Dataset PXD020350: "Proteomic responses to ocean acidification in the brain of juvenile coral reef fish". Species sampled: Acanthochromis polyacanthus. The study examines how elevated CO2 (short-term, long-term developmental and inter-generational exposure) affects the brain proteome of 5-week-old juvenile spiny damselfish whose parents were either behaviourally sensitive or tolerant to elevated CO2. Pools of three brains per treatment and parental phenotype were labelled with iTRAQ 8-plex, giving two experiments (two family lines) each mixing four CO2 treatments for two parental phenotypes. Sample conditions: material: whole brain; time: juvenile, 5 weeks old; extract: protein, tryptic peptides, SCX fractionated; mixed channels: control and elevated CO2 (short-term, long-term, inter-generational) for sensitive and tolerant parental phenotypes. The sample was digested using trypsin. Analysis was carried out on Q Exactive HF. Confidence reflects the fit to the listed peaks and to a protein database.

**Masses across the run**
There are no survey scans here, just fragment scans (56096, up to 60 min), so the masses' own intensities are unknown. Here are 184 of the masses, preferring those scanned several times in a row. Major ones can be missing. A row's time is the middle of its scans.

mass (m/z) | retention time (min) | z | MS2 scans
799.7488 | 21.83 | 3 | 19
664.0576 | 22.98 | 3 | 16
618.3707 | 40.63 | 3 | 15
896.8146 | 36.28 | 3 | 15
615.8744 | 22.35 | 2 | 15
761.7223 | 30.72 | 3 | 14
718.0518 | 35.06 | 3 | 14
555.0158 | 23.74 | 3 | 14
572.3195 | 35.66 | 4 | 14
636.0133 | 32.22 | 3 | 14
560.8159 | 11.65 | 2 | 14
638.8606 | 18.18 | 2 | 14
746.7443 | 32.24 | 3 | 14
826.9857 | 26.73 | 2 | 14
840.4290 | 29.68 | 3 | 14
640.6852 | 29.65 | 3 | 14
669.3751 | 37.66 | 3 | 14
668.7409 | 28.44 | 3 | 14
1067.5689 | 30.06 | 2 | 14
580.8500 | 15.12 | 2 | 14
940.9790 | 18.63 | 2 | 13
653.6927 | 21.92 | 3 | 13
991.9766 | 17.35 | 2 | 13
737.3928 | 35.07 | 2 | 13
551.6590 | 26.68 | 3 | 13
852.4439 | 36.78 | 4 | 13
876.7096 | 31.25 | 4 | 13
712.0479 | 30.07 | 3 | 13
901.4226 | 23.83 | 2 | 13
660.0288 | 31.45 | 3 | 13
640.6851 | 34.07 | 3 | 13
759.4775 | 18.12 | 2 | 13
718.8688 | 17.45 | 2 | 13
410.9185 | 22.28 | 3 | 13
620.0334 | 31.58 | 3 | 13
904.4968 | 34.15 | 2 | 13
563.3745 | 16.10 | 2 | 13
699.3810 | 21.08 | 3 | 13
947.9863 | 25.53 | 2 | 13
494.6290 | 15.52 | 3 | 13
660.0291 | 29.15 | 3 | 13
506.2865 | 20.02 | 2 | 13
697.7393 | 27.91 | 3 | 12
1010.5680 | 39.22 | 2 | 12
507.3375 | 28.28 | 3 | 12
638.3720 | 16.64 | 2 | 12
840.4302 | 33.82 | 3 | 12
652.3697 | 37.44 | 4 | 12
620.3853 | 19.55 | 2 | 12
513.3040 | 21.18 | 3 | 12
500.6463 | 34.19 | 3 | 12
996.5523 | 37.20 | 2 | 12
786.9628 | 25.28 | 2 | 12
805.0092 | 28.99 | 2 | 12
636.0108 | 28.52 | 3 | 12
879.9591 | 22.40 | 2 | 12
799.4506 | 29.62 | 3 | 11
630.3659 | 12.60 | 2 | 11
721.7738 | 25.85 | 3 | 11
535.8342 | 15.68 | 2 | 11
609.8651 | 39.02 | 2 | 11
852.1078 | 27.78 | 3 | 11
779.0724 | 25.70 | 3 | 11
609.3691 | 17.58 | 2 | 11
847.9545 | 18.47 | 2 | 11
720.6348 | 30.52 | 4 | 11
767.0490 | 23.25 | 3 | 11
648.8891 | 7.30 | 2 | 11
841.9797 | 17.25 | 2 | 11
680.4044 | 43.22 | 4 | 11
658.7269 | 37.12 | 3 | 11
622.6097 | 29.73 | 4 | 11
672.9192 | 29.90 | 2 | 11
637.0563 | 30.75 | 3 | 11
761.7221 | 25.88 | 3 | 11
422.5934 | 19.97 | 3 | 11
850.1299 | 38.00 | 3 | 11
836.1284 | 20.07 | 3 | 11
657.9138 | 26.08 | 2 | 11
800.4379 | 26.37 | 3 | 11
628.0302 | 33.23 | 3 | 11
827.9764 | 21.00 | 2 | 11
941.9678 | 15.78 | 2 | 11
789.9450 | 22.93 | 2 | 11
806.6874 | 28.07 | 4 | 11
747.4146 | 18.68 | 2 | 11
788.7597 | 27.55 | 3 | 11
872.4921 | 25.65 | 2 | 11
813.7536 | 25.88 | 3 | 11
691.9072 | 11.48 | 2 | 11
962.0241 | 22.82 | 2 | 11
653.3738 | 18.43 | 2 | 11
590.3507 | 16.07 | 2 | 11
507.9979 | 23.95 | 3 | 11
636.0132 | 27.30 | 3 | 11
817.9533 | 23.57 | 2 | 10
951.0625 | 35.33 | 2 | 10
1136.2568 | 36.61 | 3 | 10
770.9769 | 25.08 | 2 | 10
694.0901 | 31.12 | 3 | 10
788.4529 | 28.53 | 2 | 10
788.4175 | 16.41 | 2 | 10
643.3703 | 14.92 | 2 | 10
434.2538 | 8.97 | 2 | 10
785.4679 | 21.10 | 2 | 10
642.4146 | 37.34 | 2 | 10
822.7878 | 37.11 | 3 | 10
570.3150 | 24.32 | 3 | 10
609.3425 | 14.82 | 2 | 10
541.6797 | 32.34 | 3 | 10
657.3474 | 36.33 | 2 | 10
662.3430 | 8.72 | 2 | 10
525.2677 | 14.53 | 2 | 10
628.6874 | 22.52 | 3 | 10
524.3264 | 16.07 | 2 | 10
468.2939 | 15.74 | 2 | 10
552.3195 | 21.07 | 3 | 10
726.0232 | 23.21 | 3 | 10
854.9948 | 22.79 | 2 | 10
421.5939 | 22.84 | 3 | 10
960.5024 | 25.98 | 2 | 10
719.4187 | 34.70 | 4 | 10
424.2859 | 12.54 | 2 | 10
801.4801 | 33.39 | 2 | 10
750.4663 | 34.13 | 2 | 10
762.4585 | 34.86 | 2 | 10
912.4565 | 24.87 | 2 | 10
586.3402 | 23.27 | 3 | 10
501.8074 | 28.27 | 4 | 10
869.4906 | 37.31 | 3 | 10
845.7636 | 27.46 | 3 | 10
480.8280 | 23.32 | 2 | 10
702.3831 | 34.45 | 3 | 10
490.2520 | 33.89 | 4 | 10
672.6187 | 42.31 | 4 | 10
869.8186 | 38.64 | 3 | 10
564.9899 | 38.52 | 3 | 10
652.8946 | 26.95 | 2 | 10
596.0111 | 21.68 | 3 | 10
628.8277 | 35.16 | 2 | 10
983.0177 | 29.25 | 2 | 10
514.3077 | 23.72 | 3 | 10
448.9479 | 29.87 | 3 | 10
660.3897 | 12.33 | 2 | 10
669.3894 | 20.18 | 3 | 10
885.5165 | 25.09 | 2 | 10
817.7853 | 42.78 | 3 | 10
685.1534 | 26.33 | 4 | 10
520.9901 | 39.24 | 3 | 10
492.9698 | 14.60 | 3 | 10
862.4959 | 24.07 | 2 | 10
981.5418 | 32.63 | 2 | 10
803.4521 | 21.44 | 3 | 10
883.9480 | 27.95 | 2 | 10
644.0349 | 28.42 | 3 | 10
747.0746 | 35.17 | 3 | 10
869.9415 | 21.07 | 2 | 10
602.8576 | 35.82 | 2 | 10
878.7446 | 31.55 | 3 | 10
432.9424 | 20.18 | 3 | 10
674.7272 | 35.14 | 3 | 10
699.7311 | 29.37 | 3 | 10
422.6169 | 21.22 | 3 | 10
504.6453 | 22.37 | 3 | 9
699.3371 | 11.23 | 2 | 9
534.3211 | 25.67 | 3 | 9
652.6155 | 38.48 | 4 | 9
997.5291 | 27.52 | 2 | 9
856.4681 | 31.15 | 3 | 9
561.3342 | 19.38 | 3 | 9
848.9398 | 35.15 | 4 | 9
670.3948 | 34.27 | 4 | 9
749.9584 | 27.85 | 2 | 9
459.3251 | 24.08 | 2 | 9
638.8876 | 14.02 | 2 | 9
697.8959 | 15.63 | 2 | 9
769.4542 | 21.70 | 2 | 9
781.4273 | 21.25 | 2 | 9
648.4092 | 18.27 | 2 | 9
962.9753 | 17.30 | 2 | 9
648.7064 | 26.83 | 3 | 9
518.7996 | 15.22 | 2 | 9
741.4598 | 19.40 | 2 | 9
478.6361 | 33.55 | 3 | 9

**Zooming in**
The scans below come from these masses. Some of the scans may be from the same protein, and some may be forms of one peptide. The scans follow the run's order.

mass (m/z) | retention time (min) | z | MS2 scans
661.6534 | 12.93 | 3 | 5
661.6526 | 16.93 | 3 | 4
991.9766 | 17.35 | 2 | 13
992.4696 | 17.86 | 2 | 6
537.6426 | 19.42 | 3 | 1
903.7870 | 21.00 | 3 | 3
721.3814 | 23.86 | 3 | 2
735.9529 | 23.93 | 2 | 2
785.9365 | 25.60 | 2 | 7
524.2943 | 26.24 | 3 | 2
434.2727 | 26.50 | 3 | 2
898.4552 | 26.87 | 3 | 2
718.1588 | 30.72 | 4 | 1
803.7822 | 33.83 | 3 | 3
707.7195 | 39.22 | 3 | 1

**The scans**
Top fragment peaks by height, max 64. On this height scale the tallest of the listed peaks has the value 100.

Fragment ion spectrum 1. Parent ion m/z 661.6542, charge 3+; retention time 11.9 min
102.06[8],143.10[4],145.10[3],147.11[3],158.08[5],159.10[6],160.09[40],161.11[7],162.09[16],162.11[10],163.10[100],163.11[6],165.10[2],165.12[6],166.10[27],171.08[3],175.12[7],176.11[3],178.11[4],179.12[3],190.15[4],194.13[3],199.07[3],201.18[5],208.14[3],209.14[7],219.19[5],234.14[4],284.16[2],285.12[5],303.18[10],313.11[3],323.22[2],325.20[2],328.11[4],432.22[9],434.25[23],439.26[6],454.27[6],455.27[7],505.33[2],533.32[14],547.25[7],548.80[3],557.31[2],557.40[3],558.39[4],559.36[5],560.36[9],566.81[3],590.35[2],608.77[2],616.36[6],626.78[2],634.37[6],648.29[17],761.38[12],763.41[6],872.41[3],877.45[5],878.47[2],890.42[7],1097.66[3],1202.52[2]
Best match: [iTRAQ8plex]-EVTENSEELTDEQR
P(correct): 99%
Protein: 14-3-3 protein zeta-like (A0A3Q1F6K3)
Interpreted peaks: Imm-E (102.06), y(1) (175.12), y(2) (303.18), y(3) (432.22), b(1) (434.25), a(2) (505.33), b(2) (533.32), y(4) (547.25), b(3)-H2O (616.36), b(3) (634.37), y(5) (648.29), y(6) (761.38), b(4) (763.41), y(7)-H2O (872.41), b(5) (877.45), y(7) (890.42)

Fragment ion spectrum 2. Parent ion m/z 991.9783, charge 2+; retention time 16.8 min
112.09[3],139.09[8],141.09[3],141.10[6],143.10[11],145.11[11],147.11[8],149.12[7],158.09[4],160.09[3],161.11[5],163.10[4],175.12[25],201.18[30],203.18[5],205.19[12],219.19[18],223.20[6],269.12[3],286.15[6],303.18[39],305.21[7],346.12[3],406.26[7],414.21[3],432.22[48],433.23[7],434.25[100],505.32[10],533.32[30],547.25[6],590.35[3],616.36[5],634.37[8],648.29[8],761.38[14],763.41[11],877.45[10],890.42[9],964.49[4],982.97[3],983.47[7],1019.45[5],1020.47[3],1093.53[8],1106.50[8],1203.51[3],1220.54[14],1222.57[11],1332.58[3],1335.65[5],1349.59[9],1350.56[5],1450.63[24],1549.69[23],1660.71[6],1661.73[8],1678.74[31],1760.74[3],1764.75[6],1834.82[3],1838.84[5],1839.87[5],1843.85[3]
Same neutral mass as scan 1, at another charge, but 5 min later. The peaks in common include scan 1's b(5), y(1), y(2), y(3), y(4), y(5), y(6) and y(7).
Best match: [iTRAQ8plex]-EVTENSEELTDEQR
P(correct): 99%
Protein: 14-3-3 protein zeta-like (A0A3Q1F6K3)
Interpreted peaks: Imm-R-NH3 (112.09), y(1)-NH3 (158.09), y(1) (175.12), y(2)-NH3 (286.15), y(2) (303.18), intact tag (305.21), internal SEE (346.12), a(1) (406.26), y(3)-H2O (414.21), y(3) (432.22), b(1) (434.25), a(2) (505.32), b(2) (533.32), y(4) (547.25), b(3)-H2O (616.36), b(3) (634.37), y(5) (648.29), y(6) (761.38), b(4) (763.41), b(5) (877.45), y(7) (890.42), b(6) (964.49), parent-H2O++ (982.97), parent-NH3++ (983.47), y(8) (1019.45), b(7) (1093.53), y(9) (1106.50), y(10)-NH3 (1203.51), y(10) (1220.54), b(8) (1222.57), b(9) (1335.65), y(11) (1349.59), y(12) (1450.63), y(13) (1549.69)

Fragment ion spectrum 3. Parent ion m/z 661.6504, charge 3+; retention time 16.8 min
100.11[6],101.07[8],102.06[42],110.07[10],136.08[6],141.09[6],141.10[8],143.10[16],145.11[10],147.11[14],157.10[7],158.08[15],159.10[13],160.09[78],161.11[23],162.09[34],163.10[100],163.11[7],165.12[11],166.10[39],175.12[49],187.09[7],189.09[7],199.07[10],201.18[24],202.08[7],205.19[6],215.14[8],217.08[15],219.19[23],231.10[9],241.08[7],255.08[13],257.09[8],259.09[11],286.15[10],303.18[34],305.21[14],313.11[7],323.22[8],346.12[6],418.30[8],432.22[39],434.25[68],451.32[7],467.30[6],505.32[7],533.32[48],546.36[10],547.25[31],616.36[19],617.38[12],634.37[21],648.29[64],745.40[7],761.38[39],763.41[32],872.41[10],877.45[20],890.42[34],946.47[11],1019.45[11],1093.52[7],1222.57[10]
The same precursor as scan 1, but 5 min later. Recurring here: that scan's b(5), y(1), y(2), y(3), y(4), y(5), y(6) and y(7).
Best match: [iTRAQ8plex]-EVTENSEELTDEQR
P(correct): 99%
Protein: 14-3-3 protein zeta-like (A0A3Q1F6K3)
Interpreted peaks: Imm-Q (101.07), Imm-E (102.06), y(1) (175.12), internal SE-CO (189.09), internal SE-H2O (199.07), internal NS (202.08), internal LT (215.14), internal SE (217.08), internal TE (231.10), internal EE-H2O (241.08), internal EE (259.09), y(2)-NH3 (286.15), y(2) (303.18), intact tag (305.21), internal SEE (346.12), y(3) (432.22), b(1) (434.25), a(2) (505.32), b(2) (533.32), y(4) (547.25), b(3)-H2O (616.36), b(3) (634.37), y(5) (648.29), b(4)-H2O (745.40), y(6) (761.38), b(4) (763.41), y(7)-H2O (872.41), b(5) (877.45), y(7) (890.42), b(6)-H2O (946.47), b(7) (1093.52), b(8) (1222.57)

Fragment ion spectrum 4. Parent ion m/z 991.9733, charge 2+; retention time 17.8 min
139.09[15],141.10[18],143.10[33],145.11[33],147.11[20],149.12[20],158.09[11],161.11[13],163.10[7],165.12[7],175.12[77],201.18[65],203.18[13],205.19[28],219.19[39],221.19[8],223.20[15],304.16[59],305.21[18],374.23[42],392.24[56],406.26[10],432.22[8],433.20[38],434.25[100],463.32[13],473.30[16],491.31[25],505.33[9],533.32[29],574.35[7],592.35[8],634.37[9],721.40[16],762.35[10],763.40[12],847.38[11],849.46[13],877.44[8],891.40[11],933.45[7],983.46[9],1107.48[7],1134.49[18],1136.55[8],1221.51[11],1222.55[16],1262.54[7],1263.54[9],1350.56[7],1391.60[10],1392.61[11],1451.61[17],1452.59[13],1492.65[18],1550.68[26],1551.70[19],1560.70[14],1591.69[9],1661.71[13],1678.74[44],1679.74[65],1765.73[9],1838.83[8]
The same neutral mass as scan 3, at another charge. The peaks in common include that scan's b(1), b(2), b(3), b(4), b(5), y(1) and y(3).
Best match: [iTRAQ8plex]-EVTENSEELTDEQR
P(correct): 99%
Protein: 14-3-3 protein zeta-like (A0A3Q1F6K3)
Interpreted peaks: y(1)-NH3 (158.09), y(1) (175.12), intact tag (305.21), a(1) (406.26), y(3) (432.22), b(1) (434.25), a(2) (505.33), b(2) (533.32), b(3) (634.37), b(4) (763.40), a(5) (849.46), b(5) (877.44), parent-NH3++ (983.46), b(11) (1551.70)

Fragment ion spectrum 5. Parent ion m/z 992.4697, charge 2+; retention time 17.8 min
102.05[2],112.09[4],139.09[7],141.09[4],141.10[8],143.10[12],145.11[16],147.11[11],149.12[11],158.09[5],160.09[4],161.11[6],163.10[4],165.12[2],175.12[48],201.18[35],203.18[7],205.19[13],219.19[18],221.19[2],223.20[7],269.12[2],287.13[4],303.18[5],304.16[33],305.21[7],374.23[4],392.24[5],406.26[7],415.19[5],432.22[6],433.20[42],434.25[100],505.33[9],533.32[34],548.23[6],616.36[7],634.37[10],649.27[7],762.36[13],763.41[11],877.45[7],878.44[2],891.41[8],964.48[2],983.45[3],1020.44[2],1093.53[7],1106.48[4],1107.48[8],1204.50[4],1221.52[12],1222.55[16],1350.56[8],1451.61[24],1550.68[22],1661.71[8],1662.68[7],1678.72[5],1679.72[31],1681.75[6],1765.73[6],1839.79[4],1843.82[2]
Relative to scan 2, the neutral mass is about 0.98 Da heavier. Recurring here: that scan's b(2), b(3), b(4), b(5), b(6), b(7), b(8) and y(1). Shifted by that mass: that scan's y(2) to 304.16, y(3) to 433.20, y(4) to 548.23, y(5) to 649.27, y(6) to 762.36.
Best match: [iTRAQ8plex]-EVTENSEELTDEQ[Deamidated]R
P(correct): 99%
Protein: 14-3-3 protein zeta-like (A0A3Q1F6K3)
Interpreted peaks: Imm-E (102.05), Imm-R-NH3 (112.09), y(1)-NH3 (158.09), y(1) (175.12), y(2)-NH3 (287.13), y(2) (304.16), intact tag (305.21), a(1) (406.26), y(3)-H2O (415.19), y(3) (433.20), b(1) (434.25), a(2) (505.33), b(2) (533.32), y(4) (548.23), b(3)-H2O (616.36), b(3) (634.37), y(5) (649.27), y(6) (762.36), b(4) (763.41), b(5) (877.45), y(7) (891.41), b(6) (964.48), parent-H2O++ (983.45), y(8) (1020.44), b(7) (1093.53), y(9) (1107.48), y(10)-NH3 (1204.50), y(10) (1221.52), b(8) (1222.55), y(11) (1350.56), y(12) (1451.61), y(13) (1550.68)

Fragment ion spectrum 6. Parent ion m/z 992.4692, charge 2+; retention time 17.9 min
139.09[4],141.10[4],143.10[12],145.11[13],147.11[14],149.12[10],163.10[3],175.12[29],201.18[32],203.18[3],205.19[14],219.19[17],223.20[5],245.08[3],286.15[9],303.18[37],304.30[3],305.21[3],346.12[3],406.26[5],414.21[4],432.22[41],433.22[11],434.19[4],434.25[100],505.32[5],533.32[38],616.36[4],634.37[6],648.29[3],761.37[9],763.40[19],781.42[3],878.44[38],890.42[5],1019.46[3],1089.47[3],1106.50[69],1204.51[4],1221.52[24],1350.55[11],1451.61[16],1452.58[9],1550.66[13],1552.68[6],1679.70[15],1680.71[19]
Same precursor as scan 5 and at about the same time. A modification may sit on another residue here, which would move the fragments between the two sites. Recurring here: scan 5's b(2), b(3), b(4), y(1), y(10), y(11), y(12) and y(13).
Best match: [iTRAQ8plex]-EVTEN[Deamidated]SEELTDEQR
P(correct): 99%
Protein: 14-3-3 protein zeta-like (A0A3Q1F6K3)
Interpreted peaks: y(1) (175.12), internal EN[Deamidated] (245.08), y(2)-NH3 (286.15), y(2) (303.18), intact tag (305.21), internal TEN[Deamidated] (346.12), a(1) (406.26), y(3)-H2O (414.21), y(3) (432.22), b(1) (434.25), a(2) (505.32), b(2) (533.32), b(3)-H2O (616.36), b(3) (634.37), y(5) (648.29), y(6) (761.37), b(4) (763.40), b(5) (878.44), y(7) (890.42), y(8) (1019.46), y(9)-NH3 (1089.47), y(9) (1106.50), y(10)-NH3 (1204.51), y(10) (1221.52), y(11) (1350.55), y(12) (1451.61), y(13) (1550.66)

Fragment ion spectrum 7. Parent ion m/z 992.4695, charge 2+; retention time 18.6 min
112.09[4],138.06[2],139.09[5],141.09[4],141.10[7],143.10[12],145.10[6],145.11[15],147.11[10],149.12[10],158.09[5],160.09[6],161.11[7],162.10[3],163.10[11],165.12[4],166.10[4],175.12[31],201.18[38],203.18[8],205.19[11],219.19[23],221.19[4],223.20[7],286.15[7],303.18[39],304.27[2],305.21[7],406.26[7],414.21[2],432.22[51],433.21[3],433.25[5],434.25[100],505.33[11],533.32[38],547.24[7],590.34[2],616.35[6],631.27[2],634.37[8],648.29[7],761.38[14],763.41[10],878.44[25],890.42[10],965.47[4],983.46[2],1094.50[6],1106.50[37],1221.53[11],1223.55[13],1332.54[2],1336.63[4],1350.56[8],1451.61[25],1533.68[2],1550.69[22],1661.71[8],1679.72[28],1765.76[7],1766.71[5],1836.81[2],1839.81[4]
The same precursor as scan 5. A modification may sit on another residue here, which would move the fragments between the two sites. Recurring here: scan 5's b(2), b(3), b(4), y(1), y(10), y(11), y(12) and y(13).
Best match: [iTRAQ8plex]-EVTEN[Deamidated]SEELTDEQR
P(correct): 99%
Protein: 14-3-3 protein zeta-like (A0A3Q1F6K3)
Interpreted peaks: Imm-R-NH3 (112.09), y(1)-NH3 (158.09), y(1) (175.12), y(2)-NH3 (286.15), y(2) (303.18), intact tag (305.21), a(1) (406.26), y(3)-H2O (414.21), y(3) (432.22), b(1) (434.25), a(2) (505.33), b(2) (533.32), y(4) (547.24), b(3)-H2O (616.35), y(5)-NH3 (631.27), b(3) (634.37), y(5) (648.29), y(6) (761.38), b(4) (763.41), b(5) (878.44), y(7) (890.42), b(6) (965.47), parent-H2O++ (983.46), b(7) (1094.50), y(9) (1106.50), y(10) (1221.53), b(8) (1223.55), y(11)-H2O (1332.54), b(9) (1336.63), y(11) (1350.56), y(12) (1451.61), y(13) (1550.69)

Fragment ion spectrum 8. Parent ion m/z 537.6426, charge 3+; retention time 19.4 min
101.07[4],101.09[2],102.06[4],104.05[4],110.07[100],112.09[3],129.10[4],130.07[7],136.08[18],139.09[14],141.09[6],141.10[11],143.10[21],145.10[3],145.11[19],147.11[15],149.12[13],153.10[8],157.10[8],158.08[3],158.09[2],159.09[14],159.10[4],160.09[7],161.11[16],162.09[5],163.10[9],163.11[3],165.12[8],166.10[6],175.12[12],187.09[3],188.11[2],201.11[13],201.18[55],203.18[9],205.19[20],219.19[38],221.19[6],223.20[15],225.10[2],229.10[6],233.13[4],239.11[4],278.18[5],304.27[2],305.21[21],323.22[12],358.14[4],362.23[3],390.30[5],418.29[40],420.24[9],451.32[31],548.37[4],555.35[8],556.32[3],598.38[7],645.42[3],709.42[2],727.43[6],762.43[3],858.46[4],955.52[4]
Best match: [iTRAQ8plex]-IHTPMEFK[iTRAQ8plex]
P(correct): 99%
Protein: Isocitrate dehydrogenase [NAD] subunit, mitochondrial (A0A3Q1FXI4)
Interpreted peaks: Imm-E (102.06), Imm-M (104.05), Imm-H (110.07), b(2)++ (278.18), intact tag (305.21), internal PME (358.14), a(1) (390.30), b(1) (418.29), y(1) (451.32), b(2) (555.35), y(2) (598.38), y(3)-H2O (709.42), y(3) (727.43), y(4) (858.46), y(5) (955.52)

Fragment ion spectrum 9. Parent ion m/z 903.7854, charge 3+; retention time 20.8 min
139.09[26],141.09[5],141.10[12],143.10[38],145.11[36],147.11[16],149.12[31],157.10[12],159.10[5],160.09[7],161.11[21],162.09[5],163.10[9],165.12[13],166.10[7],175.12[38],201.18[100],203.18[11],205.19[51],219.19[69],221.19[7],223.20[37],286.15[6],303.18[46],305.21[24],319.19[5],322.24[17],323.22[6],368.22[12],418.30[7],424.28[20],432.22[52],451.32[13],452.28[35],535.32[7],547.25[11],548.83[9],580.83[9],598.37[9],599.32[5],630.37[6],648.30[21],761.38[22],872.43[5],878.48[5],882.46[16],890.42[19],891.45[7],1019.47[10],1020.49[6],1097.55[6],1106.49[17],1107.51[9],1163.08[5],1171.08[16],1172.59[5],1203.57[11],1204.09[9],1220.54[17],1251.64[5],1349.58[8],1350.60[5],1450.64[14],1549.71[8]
Compared with scan 2, the neutral mass is about 726.39 Da heavier. Shared peaks include that scan's y(6), y(7), y(8), y(9), y(10), y(11), y(12) and y(13).
Best match: [iTRAQ8plex]-FM[Oxidation]K[iTRAQ8plex]EVTENSEELTDEQR
P(correct): 99%
Protein: 14-3-3 protein zeta-like (A0A3Q1F6K3)
Interpreted peaks: y(1) (175.12), y(2)-NH3 (286.15), y(2) (303.18), intact tag (305.21), a(1) (424.28), y(3) (432.22), b(1) (452.28), b(2)-CH4SO (535.32), y(4) (547.25), b(4)++ (580.83), b(2) (599.32), b(5)++ (630.37), y(5) (648.30), y(6) (761.38), y(7) (890.42), y(8) (1019.47), y(9) (1106.49), b(15)++ (1204.09), y(10) (1220.54), y(11) (1349.58), y(12) (1450.64), y(13) (1549.71)

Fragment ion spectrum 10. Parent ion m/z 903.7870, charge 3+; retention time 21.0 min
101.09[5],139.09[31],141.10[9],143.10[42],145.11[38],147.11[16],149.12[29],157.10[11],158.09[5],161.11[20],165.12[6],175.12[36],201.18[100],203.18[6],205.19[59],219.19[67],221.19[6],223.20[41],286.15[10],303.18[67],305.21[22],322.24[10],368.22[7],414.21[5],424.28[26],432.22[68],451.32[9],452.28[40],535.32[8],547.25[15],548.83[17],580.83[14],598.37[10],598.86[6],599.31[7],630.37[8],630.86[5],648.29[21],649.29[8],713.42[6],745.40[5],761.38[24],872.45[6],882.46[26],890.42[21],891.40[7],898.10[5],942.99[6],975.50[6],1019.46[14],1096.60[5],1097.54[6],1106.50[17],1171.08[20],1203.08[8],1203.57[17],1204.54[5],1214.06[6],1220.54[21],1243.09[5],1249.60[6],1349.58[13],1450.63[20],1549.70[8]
Same precursor as scan 9 and at about the same time. The peaks in common include scan 9's y(6), y(7), y(8), y(9), y(10), y(11), y(12) and y(13).
Best match: [iTRAQ8plex]-FM[Oxidation]K[iTRAQ8plex]EVTENSEELTDEQR
P(correct): 99%
Protein: 14-3-3 protein zeta-like (A0A3Q1F6K3)
Interpreted peaks: y(1)-NH3 (158.09), y(1) (175.12), y(2)-NH3 (286.15), y(2) (303.18), intact tag (305.21), y(3)-H2O (414.21), a(1) (424.28), y(3) (432.22), b(1) (452.28), b(2)-CH4SO (535.32), y(4) (547.25), b(4)++ (580.83), b(5)++ (630.37), y(5) (648.29), y(6) (761.38), parent-CH4SO+++ (882.46), y(7) (890.42), parent-NH3+++ (898.10), y(8) (1019.46), y(9) (1106.50), y(10) (1220.54), y(11) (1349.58), y(12) (1450.63), y(13) (1549.70)

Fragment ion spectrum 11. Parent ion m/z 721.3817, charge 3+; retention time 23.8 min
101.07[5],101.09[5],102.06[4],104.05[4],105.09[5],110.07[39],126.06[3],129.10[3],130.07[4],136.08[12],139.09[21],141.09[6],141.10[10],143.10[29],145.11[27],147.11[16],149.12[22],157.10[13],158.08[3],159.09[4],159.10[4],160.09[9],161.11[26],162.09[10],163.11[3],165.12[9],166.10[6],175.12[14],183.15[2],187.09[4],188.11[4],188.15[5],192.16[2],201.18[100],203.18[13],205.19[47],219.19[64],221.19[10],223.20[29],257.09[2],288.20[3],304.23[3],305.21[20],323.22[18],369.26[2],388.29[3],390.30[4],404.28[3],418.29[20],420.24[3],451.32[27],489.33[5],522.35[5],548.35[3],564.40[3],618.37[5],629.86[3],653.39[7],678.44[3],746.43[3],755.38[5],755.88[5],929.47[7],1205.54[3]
Best match: [iTRAQ8plex]-LAEQAERYEDMAK[iTRAQ8plex]
P(correct): 90%
Protein: 14-3-3 protein zeta-like (A0A3Q1F6K3)
Interpreted peaks: Imm-Q (101.07), Imm-E (102.06), Imm-M (104.05), Imm-Y (136.08), intact tag (305.21), a(1) (390.30), b(1) (418.29), y(1) (451.32), b(2) (489.33), y(2) (522.35), b(3) (618.37), y(3) (653.39), b(4) (746.43), b(10)++ (755.38), b(10)++ M+1 (755.88)

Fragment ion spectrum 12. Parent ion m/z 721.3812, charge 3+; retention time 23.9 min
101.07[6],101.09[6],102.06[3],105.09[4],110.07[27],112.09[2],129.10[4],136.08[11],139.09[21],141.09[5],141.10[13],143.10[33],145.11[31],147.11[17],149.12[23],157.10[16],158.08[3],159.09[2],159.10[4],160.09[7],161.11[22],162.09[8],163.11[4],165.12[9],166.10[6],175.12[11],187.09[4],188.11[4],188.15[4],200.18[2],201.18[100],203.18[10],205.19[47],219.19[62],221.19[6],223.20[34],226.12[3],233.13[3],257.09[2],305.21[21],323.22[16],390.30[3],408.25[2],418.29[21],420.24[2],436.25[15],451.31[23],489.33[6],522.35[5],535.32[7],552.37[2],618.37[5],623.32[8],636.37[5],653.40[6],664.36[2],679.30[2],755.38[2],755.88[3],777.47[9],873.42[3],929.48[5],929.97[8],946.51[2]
Same precursor as scan 11 and at about the same time. The peaks in common include that scan's b(1), b(2), b(3), b(10)++, y(1), y(2) and y(3).
Best match: [iTRAQ8plex]-LAEQAERYEDMAK[iTRAQ8plex]
P(correct): 90%
Protein: 14-3-3 protein zeta-like (A0A3Q1F6K3)
Interpreted peaks: Imm-Q (101.07), Imm-E (102.06), Imm-R-NH3 (112.09), Imm-Y (136.08), intact tag (305.21), a(1) (390.30), b(1) (418.29), y(1) (451.31), b(2) (489.33), y(2) (522.35), b(3) (618.37), y(3)-NH3 (636.37), y(3) (653.40), b(10)++ (755.38), b(6)-NH3 (929.48), b(6) (946.51)

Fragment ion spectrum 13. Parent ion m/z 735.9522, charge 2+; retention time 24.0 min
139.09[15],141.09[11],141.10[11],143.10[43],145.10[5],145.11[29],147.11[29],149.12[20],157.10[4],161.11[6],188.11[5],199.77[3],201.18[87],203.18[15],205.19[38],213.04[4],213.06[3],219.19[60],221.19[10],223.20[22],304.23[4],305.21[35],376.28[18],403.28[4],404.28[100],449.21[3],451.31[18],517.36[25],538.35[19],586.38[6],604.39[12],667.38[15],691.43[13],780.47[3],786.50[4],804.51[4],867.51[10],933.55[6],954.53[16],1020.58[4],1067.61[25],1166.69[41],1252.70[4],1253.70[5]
Best match: [iTRAQ8plex]-VLSSIESK[iTRAQ8plex]
P(correct): 99%
Protein: 14-3-3 protein zeta-like (A0A3Q1F6K3)
Interpreted peaks: intact tag (305.21), a(1) (376.28), b(1) (404.28), y(1) (451.31), b(2) (517.36), y(2) (538.35), b(3)-H2O (586.38), b(3) (604.39), y(3) (667.38), b(4) (691.43), y(4) (780.47), b(5)-H2O (786.50), b(5) (804.51), y(5) (867.51), b(6) (933.55), y(6) (954.53), b(7) (1020.58), y(7) (1067.61)

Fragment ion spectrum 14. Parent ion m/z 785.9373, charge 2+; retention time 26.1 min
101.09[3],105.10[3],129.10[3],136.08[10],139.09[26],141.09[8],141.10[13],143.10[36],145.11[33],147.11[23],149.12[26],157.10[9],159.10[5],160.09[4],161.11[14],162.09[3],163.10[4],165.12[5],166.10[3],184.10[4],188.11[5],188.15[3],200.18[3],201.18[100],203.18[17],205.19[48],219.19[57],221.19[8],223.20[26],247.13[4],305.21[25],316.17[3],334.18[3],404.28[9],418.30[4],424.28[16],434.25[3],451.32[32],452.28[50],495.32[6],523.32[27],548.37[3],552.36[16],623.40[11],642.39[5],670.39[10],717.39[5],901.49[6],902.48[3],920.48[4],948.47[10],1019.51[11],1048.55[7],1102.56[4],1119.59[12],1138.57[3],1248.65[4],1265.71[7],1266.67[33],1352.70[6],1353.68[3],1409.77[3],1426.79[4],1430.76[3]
Best match: [iTRAQ8plex]-FAFDYATK[iTRAQ8plex]
P(correct): 99%
Protein: Isocitrate dehydrogenase [NAD] subunit, mitochondrial (A0A3Q1FXI4)
Interpreted peaks: Imm-Y (136.08), intact tag (305.21), a(1) (424.28), y(1) (451.32), b(1) (452.28), a(2) (495.32), b(2) (523.32), y(2) (552.36), y(3) (623.40), a(3) (642.39), b(3) (670.39), y(5) (901.49), a(5) (920.48), b(5) (948.47), b(6) (1019.51), y(6) (1048.55), b(7)-H2O (1102.56), y(7) (1119.59)

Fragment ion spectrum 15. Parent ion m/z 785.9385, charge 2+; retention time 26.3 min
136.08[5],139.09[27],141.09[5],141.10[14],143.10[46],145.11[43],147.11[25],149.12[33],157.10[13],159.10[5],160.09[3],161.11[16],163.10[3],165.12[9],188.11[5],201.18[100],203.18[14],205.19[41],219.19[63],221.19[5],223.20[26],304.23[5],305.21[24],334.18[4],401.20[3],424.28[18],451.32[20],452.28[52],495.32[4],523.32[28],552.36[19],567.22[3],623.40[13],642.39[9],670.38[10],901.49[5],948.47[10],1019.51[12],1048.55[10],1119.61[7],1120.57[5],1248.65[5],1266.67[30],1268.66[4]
Same precursor as scan 14 and at about the same time. The peaks in common include scan 14's b(5), b(6), y(1), y(2), y(3), y(5), y(6) and y(7).
Best match: [iTRAQ8plex]-FAFDYATK[iTRAQ8plex]
P(correct): 99%
Protein: Isocitrate dehydrogenase [NAD] subunit, mitochondrial (A0A3Q1FXI4)
Interpreted peaks: Imm-Y (136.08), intact tag (305.21), a(1) (424.28), y(1) (451.32), b(1) (452.28), a(2) (495.32), b(2) (523.32), y(2) (552.36), y(3) (623.40), a(3) (642.39), b(3) (670.38), y(5) (901.49), b(5) (948.47), b(6) (1019.51), y(6) (1048.55), y(7) (1119.61), b(7) (1120.57)

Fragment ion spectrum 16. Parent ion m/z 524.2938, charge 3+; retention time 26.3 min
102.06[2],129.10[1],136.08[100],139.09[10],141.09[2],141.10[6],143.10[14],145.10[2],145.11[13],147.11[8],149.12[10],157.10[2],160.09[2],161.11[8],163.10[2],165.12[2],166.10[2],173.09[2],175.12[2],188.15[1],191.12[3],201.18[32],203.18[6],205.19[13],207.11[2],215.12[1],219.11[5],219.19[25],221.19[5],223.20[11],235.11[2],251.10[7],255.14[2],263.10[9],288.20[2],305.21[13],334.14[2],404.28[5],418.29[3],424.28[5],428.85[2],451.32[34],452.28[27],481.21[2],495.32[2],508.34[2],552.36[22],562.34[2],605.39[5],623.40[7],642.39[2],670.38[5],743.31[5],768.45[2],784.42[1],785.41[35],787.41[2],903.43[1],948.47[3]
The same neutral mass as scan 14, in a different charge state and at about the same time. Recurring here: that scan's b(1), b(3), b(5), y(1), y(2) and y(3).
Best match: [iTRAQ8plex]-FAFDYATK[iTRAQ8plex]
P(correct): 99%
Protein: Isocitrate dehydrogenase [NAD] subunit, mitochondrial (A0A3Q1FXI4)
Interpreted peaks: Imm-Y (136.08), internal AT (173.09), internal AF-CO (191.12), internal YA-CO (207.11), internal AF (219.11), internal YA (235.11), internal FD (263.10), intact tag (305.21), internal AFD (334.14), a(1) (424.28), y(1) (451.32), b(1) (452.28), a(2) (495.32), y(2) (552.36), y(3)-H2O (605.39), y(3) (623.40), a(3) (642.39), b(3) (670.38), y(4)-H2O (768.45), b(4) (785.41), b(5) (948.47)

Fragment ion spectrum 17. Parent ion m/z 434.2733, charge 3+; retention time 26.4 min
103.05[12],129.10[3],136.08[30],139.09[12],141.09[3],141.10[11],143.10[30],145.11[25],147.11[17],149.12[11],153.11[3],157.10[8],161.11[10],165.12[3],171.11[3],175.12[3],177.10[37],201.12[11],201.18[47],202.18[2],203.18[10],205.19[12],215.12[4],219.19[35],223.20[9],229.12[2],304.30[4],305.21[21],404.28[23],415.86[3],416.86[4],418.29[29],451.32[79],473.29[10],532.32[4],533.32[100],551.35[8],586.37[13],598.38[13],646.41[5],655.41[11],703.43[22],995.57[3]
Best match: unidentified

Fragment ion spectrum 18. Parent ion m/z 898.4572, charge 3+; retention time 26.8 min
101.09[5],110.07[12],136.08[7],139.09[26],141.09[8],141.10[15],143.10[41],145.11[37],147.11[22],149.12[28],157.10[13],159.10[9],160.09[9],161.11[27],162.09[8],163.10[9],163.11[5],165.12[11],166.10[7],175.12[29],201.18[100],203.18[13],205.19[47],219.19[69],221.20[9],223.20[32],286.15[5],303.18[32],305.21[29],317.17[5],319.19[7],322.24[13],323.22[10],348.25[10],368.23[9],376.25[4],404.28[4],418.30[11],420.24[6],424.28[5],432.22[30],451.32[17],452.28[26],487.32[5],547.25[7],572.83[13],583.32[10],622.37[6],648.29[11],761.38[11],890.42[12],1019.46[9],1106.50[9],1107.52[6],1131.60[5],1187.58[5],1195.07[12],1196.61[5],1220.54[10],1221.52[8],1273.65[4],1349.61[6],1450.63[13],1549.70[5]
Against scan 9, this peptide measures about 15.98 Da lighter. Recurring here: scan 9's y(5), y(6), y(7), y(8), y(9), y(10), y(12) and y(13). Shifted by that mass, divided by the ion's charge: scan 9's b(2) to 583.32, b(4)++ to 572.83, b(5)++ to 622.37.
Best match: [iTRAQ8plex]-FMK[iTRAQ8plex]EVTENSEELTDEQR
P(correct): 99%
Protein: 14-3-3 protein zeta-like (A0A3Q1F6K3)
Interpreted peaks: y(1) (175.12), y(2)-NH3 (286.15), y(2) (303.18), intact tag (305.21), a(1) (424.28), y(3) (432.22), b(1) (452.28), y(4) (547.25), b(4)++ (572.83), b(2) (583.32), b(5)++ (622.37), y(5) (648.29), y(6) (761.38), y(7) (890.42), y(8) (1019.46), y(9) (1106.50), b(15)-NH3++ (1187.58), y(10) (1220.54), y(12) (1450.63), y(13) (1549.70)

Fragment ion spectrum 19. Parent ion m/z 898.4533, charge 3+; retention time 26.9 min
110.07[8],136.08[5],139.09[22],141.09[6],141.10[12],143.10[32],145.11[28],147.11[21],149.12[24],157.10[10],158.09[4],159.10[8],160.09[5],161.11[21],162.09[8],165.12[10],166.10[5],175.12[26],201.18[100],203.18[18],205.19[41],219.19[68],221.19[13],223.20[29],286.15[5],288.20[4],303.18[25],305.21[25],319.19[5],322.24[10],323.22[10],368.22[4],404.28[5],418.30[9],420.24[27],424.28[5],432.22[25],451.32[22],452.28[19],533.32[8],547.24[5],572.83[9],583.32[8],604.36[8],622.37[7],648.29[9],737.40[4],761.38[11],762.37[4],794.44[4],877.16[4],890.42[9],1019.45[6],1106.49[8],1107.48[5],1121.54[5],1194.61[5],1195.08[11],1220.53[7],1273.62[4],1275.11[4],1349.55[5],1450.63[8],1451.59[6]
Same precursor as scan 18 and at about the same time. Shared peaks include that scan's y(4), y(5), y(6), y(7), y(8), y(9), y(10) and y(12).
Best match: [iTRAQ8plex]-FMK[iTRAQ8plex]EVTENSEELTDEQR
P(correct): 99%
Protein: 14-3-3 protein zeta-like (A0A3Q1F6K3)
Interpreted peaks: y(1)-NH3 (158.09), y(1) (175.12), y(2)-NH3 (286.15), y(2) (303.18), intact tag (305.21), a(1) (424.28), y(3) (432.22), b(1) (452.28), y(4) (547.24), b(4)++ (572.83), b(2) (583.32), b(5)++ (622.37), y(5) (648.29), y(6) (761.38), b(8)++ (794.44), y(7) (890.42), y(8) (1019.45), y(9) (1106.49), y(16)++ (1121.54), y(10) (1220.53), y(12) (1450.63)

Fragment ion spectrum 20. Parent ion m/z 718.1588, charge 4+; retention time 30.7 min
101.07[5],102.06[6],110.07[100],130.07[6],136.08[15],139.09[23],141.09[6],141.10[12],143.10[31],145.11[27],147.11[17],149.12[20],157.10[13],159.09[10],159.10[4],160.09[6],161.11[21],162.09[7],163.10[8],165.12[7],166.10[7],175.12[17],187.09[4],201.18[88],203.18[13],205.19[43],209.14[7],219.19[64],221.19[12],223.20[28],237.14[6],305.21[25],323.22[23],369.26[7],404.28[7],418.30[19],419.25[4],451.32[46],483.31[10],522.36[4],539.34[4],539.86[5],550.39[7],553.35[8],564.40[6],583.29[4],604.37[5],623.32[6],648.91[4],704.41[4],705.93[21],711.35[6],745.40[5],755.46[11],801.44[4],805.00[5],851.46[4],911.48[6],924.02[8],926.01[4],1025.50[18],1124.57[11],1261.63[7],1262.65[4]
Best match: [iTRAQ8plex]-K[iTRAQ8plex]LDLFANVVHVNSLQGYSTR
P(correct): 99%
Protein: Isocitrate dehydrogenase [NAD] subunit, mitochondrial (A0A3Q1FXI4)
Interpreted peaks: Imm-Q (101.07), Imm-H (110.07), Imm-Y (136.08), y(1) (175.12), b(1)++ (369.26), b(3)++ (483.31), b(4)++ (539.86), y(5) (583.29), b(6)++ (648.91), b(7)++ (705.93), y(6) (711.35), b(8)++ (755.46), b(9)++ (805.00), y(9) (1025.50), y(10) (1124.57), y(11) (1261.63)

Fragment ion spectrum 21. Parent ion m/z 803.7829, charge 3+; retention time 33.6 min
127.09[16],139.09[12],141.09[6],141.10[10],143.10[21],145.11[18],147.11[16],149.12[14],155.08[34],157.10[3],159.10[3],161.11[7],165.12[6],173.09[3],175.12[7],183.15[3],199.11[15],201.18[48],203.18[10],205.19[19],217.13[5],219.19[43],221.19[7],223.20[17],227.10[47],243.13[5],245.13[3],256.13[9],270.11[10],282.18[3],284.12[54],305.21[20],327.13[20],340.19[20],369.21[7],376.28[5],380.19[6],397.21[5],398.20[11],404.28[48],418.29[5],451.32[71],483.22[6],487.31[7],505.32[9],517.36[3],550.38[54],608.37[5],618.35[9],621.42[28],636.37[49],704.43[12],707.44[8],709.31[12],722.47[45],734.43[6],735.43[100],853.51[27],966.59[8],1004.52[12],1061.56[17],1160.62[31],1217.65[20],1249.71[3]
Best match: [iTRAQ8plex]-VTMVPGDGVGPELMTAVK[iTRAQ8plex]
P(correct): 99%
Protein: Isocitrate dehydrogenase [NAD] subunit, mitochondrial (A0A3Q1FXI4)
Interpreted peaks: internal PG-CO (127.09), internal PG (155.08), internal GV (157.10), internal TA (173.09), internal PE-CO (199.11), internal LM-CO (217.13), internal PE (227.10), internal EL (243.13), internal LM (245.13), internal PGD (270.11), internal GPE (284.12), intact tag (305.21), internal PGDG (327.13), internal PEL (340.19), a(1) (376.28), internal GPEL (397.21), b(1) (404.28), y(1) (451.32), internal PGDGVG (483.22), b(2)-H2O (487.31), b(2) (505.32), y(2) (550.38), a(3) (608.37), b(3)-H2O (618.35), y(3) (621.42), b(3) (636.37), a(4) (707.44), y(4) (722.47), b(4) (735.43), y(5) (853.51), y(6) (966.59), b(7) (1004.52), b(8) (1061.56), b(9) (1160.62), b(10) (1217.65), y(9) (1249.71)

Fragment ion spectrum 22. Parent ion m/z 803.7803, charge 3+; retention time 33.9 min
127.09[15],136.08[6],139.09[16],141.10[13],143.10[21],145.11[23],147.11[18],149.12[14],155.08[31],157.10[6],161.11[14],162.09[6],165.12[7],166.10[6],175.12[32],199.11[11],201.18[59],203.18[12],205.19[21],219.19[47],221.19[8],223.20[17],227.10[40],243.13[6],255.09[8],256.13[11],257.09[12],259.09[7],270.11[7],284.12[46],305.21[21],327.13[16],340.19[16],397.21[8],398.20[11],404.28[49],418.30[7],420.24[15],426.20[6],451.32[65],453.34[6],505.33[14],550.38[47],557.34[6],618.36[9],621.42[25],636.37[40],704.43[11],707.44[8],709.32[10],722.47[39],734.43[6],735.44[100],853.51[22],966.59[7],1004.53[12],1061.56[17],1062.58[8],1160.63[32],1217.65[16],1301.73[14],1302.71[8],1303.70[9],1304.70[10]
The same precursor as scan 21 and at about the same time. Shared peaks include that scan's b(9), b(10), y(1), y(2), y(3), y(4), y(5) and y(6).
Best match: [iTRAQ8plex]-VTMVPGDGVGPELMTAVK[iTRAQ8plex]
P(correct): 99%
Protein: Isocitrate dehydrogenase [NAD] subunit, mitochondrial (A0A3Q1FXI4)
Interpreted peaks: internal PG-CO (127.09), internal PG (155.08), internal GV (157.10), internal PE-CO (199.11), internal PE (227.10), internal EL (243.13), internal PGD (270.11), internal GPE (284.12), intact tag (305.21), internal PGDG (327.13), internal PEL (340.19), internal GPEL (397.21), b(1) (404.28), internal PGDGV (426.20), y(1) (451.32), b(2) (505.33), y(2) (550.38), b(3)-H2O (618.36), y(3) (621.42), b(3) (636.37), a(4) (707.44), y(4) (722.47), b(4) (735.44), y(5) (853.51), y(6) (966.59), b(7) (1004.53), b(8) (1061.56), b(9) (1160.63), b(10) (1217.65)

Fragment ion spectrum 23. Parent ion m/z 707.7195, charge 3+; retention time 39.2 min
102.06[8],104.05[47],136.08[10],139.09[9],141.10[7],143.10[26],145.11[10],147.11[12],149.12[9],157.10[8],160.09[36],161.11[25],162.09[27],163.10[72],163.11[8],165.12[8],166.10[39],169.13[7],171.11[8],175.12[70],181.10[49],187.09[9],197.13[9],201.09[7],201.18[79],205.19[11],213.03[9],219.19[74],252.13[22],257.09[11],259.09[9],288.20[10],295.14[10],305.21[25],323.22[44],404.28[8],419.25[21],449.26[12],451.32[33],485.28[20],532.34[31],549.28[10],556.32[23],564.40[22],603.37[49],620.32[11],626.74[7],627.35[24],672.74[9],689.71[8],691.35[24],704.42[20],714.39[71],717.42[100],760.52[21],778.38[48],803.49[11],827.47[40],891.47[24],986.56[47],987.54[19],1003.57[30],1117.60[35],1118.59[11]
Best match: [iTRAQ8plex]-NIANPTAMLLSAANM[Oxidation]LR
P(correct): 99%
Protein: Isocitrate dehydrogenase [NAD] subunit, mitochondrial (A0A3Q1FXI4)
Interpreted peaks: Imm-M (104.05), y(1) (175.12), y(2) (288.20), intact tag (305.21), b(1) (419.25), y(4)-CH4SO (485.28), b(2) (532.34), y(4) (549.28), y(5)-CH4SO (556.32), b(3) (603.37), y(5) (620.32), y(6)-CH4SO (627.35), y(6) (691.35), y(7)-CH4SO (714.39), b(4) (717.42), y(7) (778.38), y(8)-CH4SO (827.47), y(8) (891.47), b(7) (986.56), y(9)-NH3 (987.54), b(8) (1117.60), y(10)-NH3 (1118.59)

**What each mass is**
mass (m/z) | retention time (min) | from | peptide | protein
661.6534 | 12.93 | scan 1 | [iTRAQ8plex]-EVTENSEELTDEQR | 14-3-3 protein zeta-like (A0A3Q1F6K3)
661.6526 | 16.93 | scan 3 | [iTRAQ8plex]-EVTENSEELTDEQR | 14-3-3 protein zeta-like (A0A3Q1F6K3)
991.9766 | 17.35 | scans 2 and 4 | [iTRAQ8plex]-EVTENSEELTDEQR | 14-3-3 protein zeta-like (A0A3Q1F6K3)
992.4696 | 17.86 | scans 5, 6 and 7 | [iTRAQ8plex]-EVTEN[Deamidated]SEELTDEQR | 14-3-3 protein zeta-like (A0A3Q1F6K3)
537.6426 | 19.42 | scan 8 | [iTRAQ8plex]-IHTPMEFK[iTRAQ8plex] | Isocitrate dehydrogenase [NAD] subunit, mitochondrial (A0A3Q1FXI4)
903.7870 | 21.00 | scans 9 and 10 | [iTRAQ8plex]-FM[Oxidation]K[iTRAQ8plex]EVTENSEELTDEQR | 14-3-3 protein zeta-like (A0A3Q1F6K3)
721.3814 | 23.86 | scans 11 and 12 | [iTRAQ8plex]-LAEQAERYEDMAK[iTRAQ8plex] | 14-3-3 protein zeta-like (A0A3Q1F6K3)
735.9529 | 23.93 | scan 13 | [iTRAQ8plex]-VLSSIESK[iTRAQ8plex] | 14-3-3 protein zeta-like (A0A3Q1F6K3)
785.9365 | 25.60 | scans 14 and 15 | [iTRAQ8plex]-FAFDYATK[iTRAQ8plex] | Isocitrate dehydrogenase [NAD] subunit, mitochondrial (A0A3Q1FXI4)
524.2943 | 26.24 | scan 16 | [iTRAQ8plex]-FAFDYATK[iTRAQ8plex] | Isocitrate dehydrogenase [NAD] subunit, mitochondrial (A0A3Q1FXI4)
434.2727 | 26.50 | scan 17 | unassigned | -
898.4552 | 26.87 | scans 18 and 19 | [iTRAQ8plex]-FMK[iTRAQ8plex]EVTENSEELTDEQR | 14-3-3 protein zeta-like (A0A3Q1F6K3)
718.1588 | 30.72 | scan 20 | [iTRAQ8plex]-K[iTRAQ8plex]LDLFANVVHVNSLQGYSTR | Isocitrate dehydrogenase [NAD] subunit, mitochondrial (A0A3Q1FXI4)
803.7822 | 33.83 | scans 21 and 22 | [iTRAQ8plex]-VTMVPGDGVGPELMTAVK[iTRAQ8plex] | Isocitrate dehydrogenase [NAD] subunit, mitochondrial (A0A3Q1FXI4)
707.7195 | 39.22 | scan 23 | [iTRAQ8plex]-NIANPTAMLLSAANM[Oxidation]LR | Isocitrate dehydrogenase [NAD] subunit, mitochondrial (A0A3Q1FXI4)

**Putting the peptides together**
- Scans 1, 2, 3, 4, 5, 6, 7, 9, 10, 11, 12, 13, 18 and 19: 4 peptides of 14-3-3 protein zeta-like (A0A3Q1F6K3). These scans cover residues 14-43 and 63-70 of its 249 residues.
- Scans 8, 14, 15, 16, 20, 21, 22 and 23: 5 peptides of Isocitrate dehydrogenase [NAD] subunit, mitochondrial (A0A3Q1FXI4). These scans cover residues 55-72, 119-126, 139-158, 204-211 and 322-338 of its 390 residues.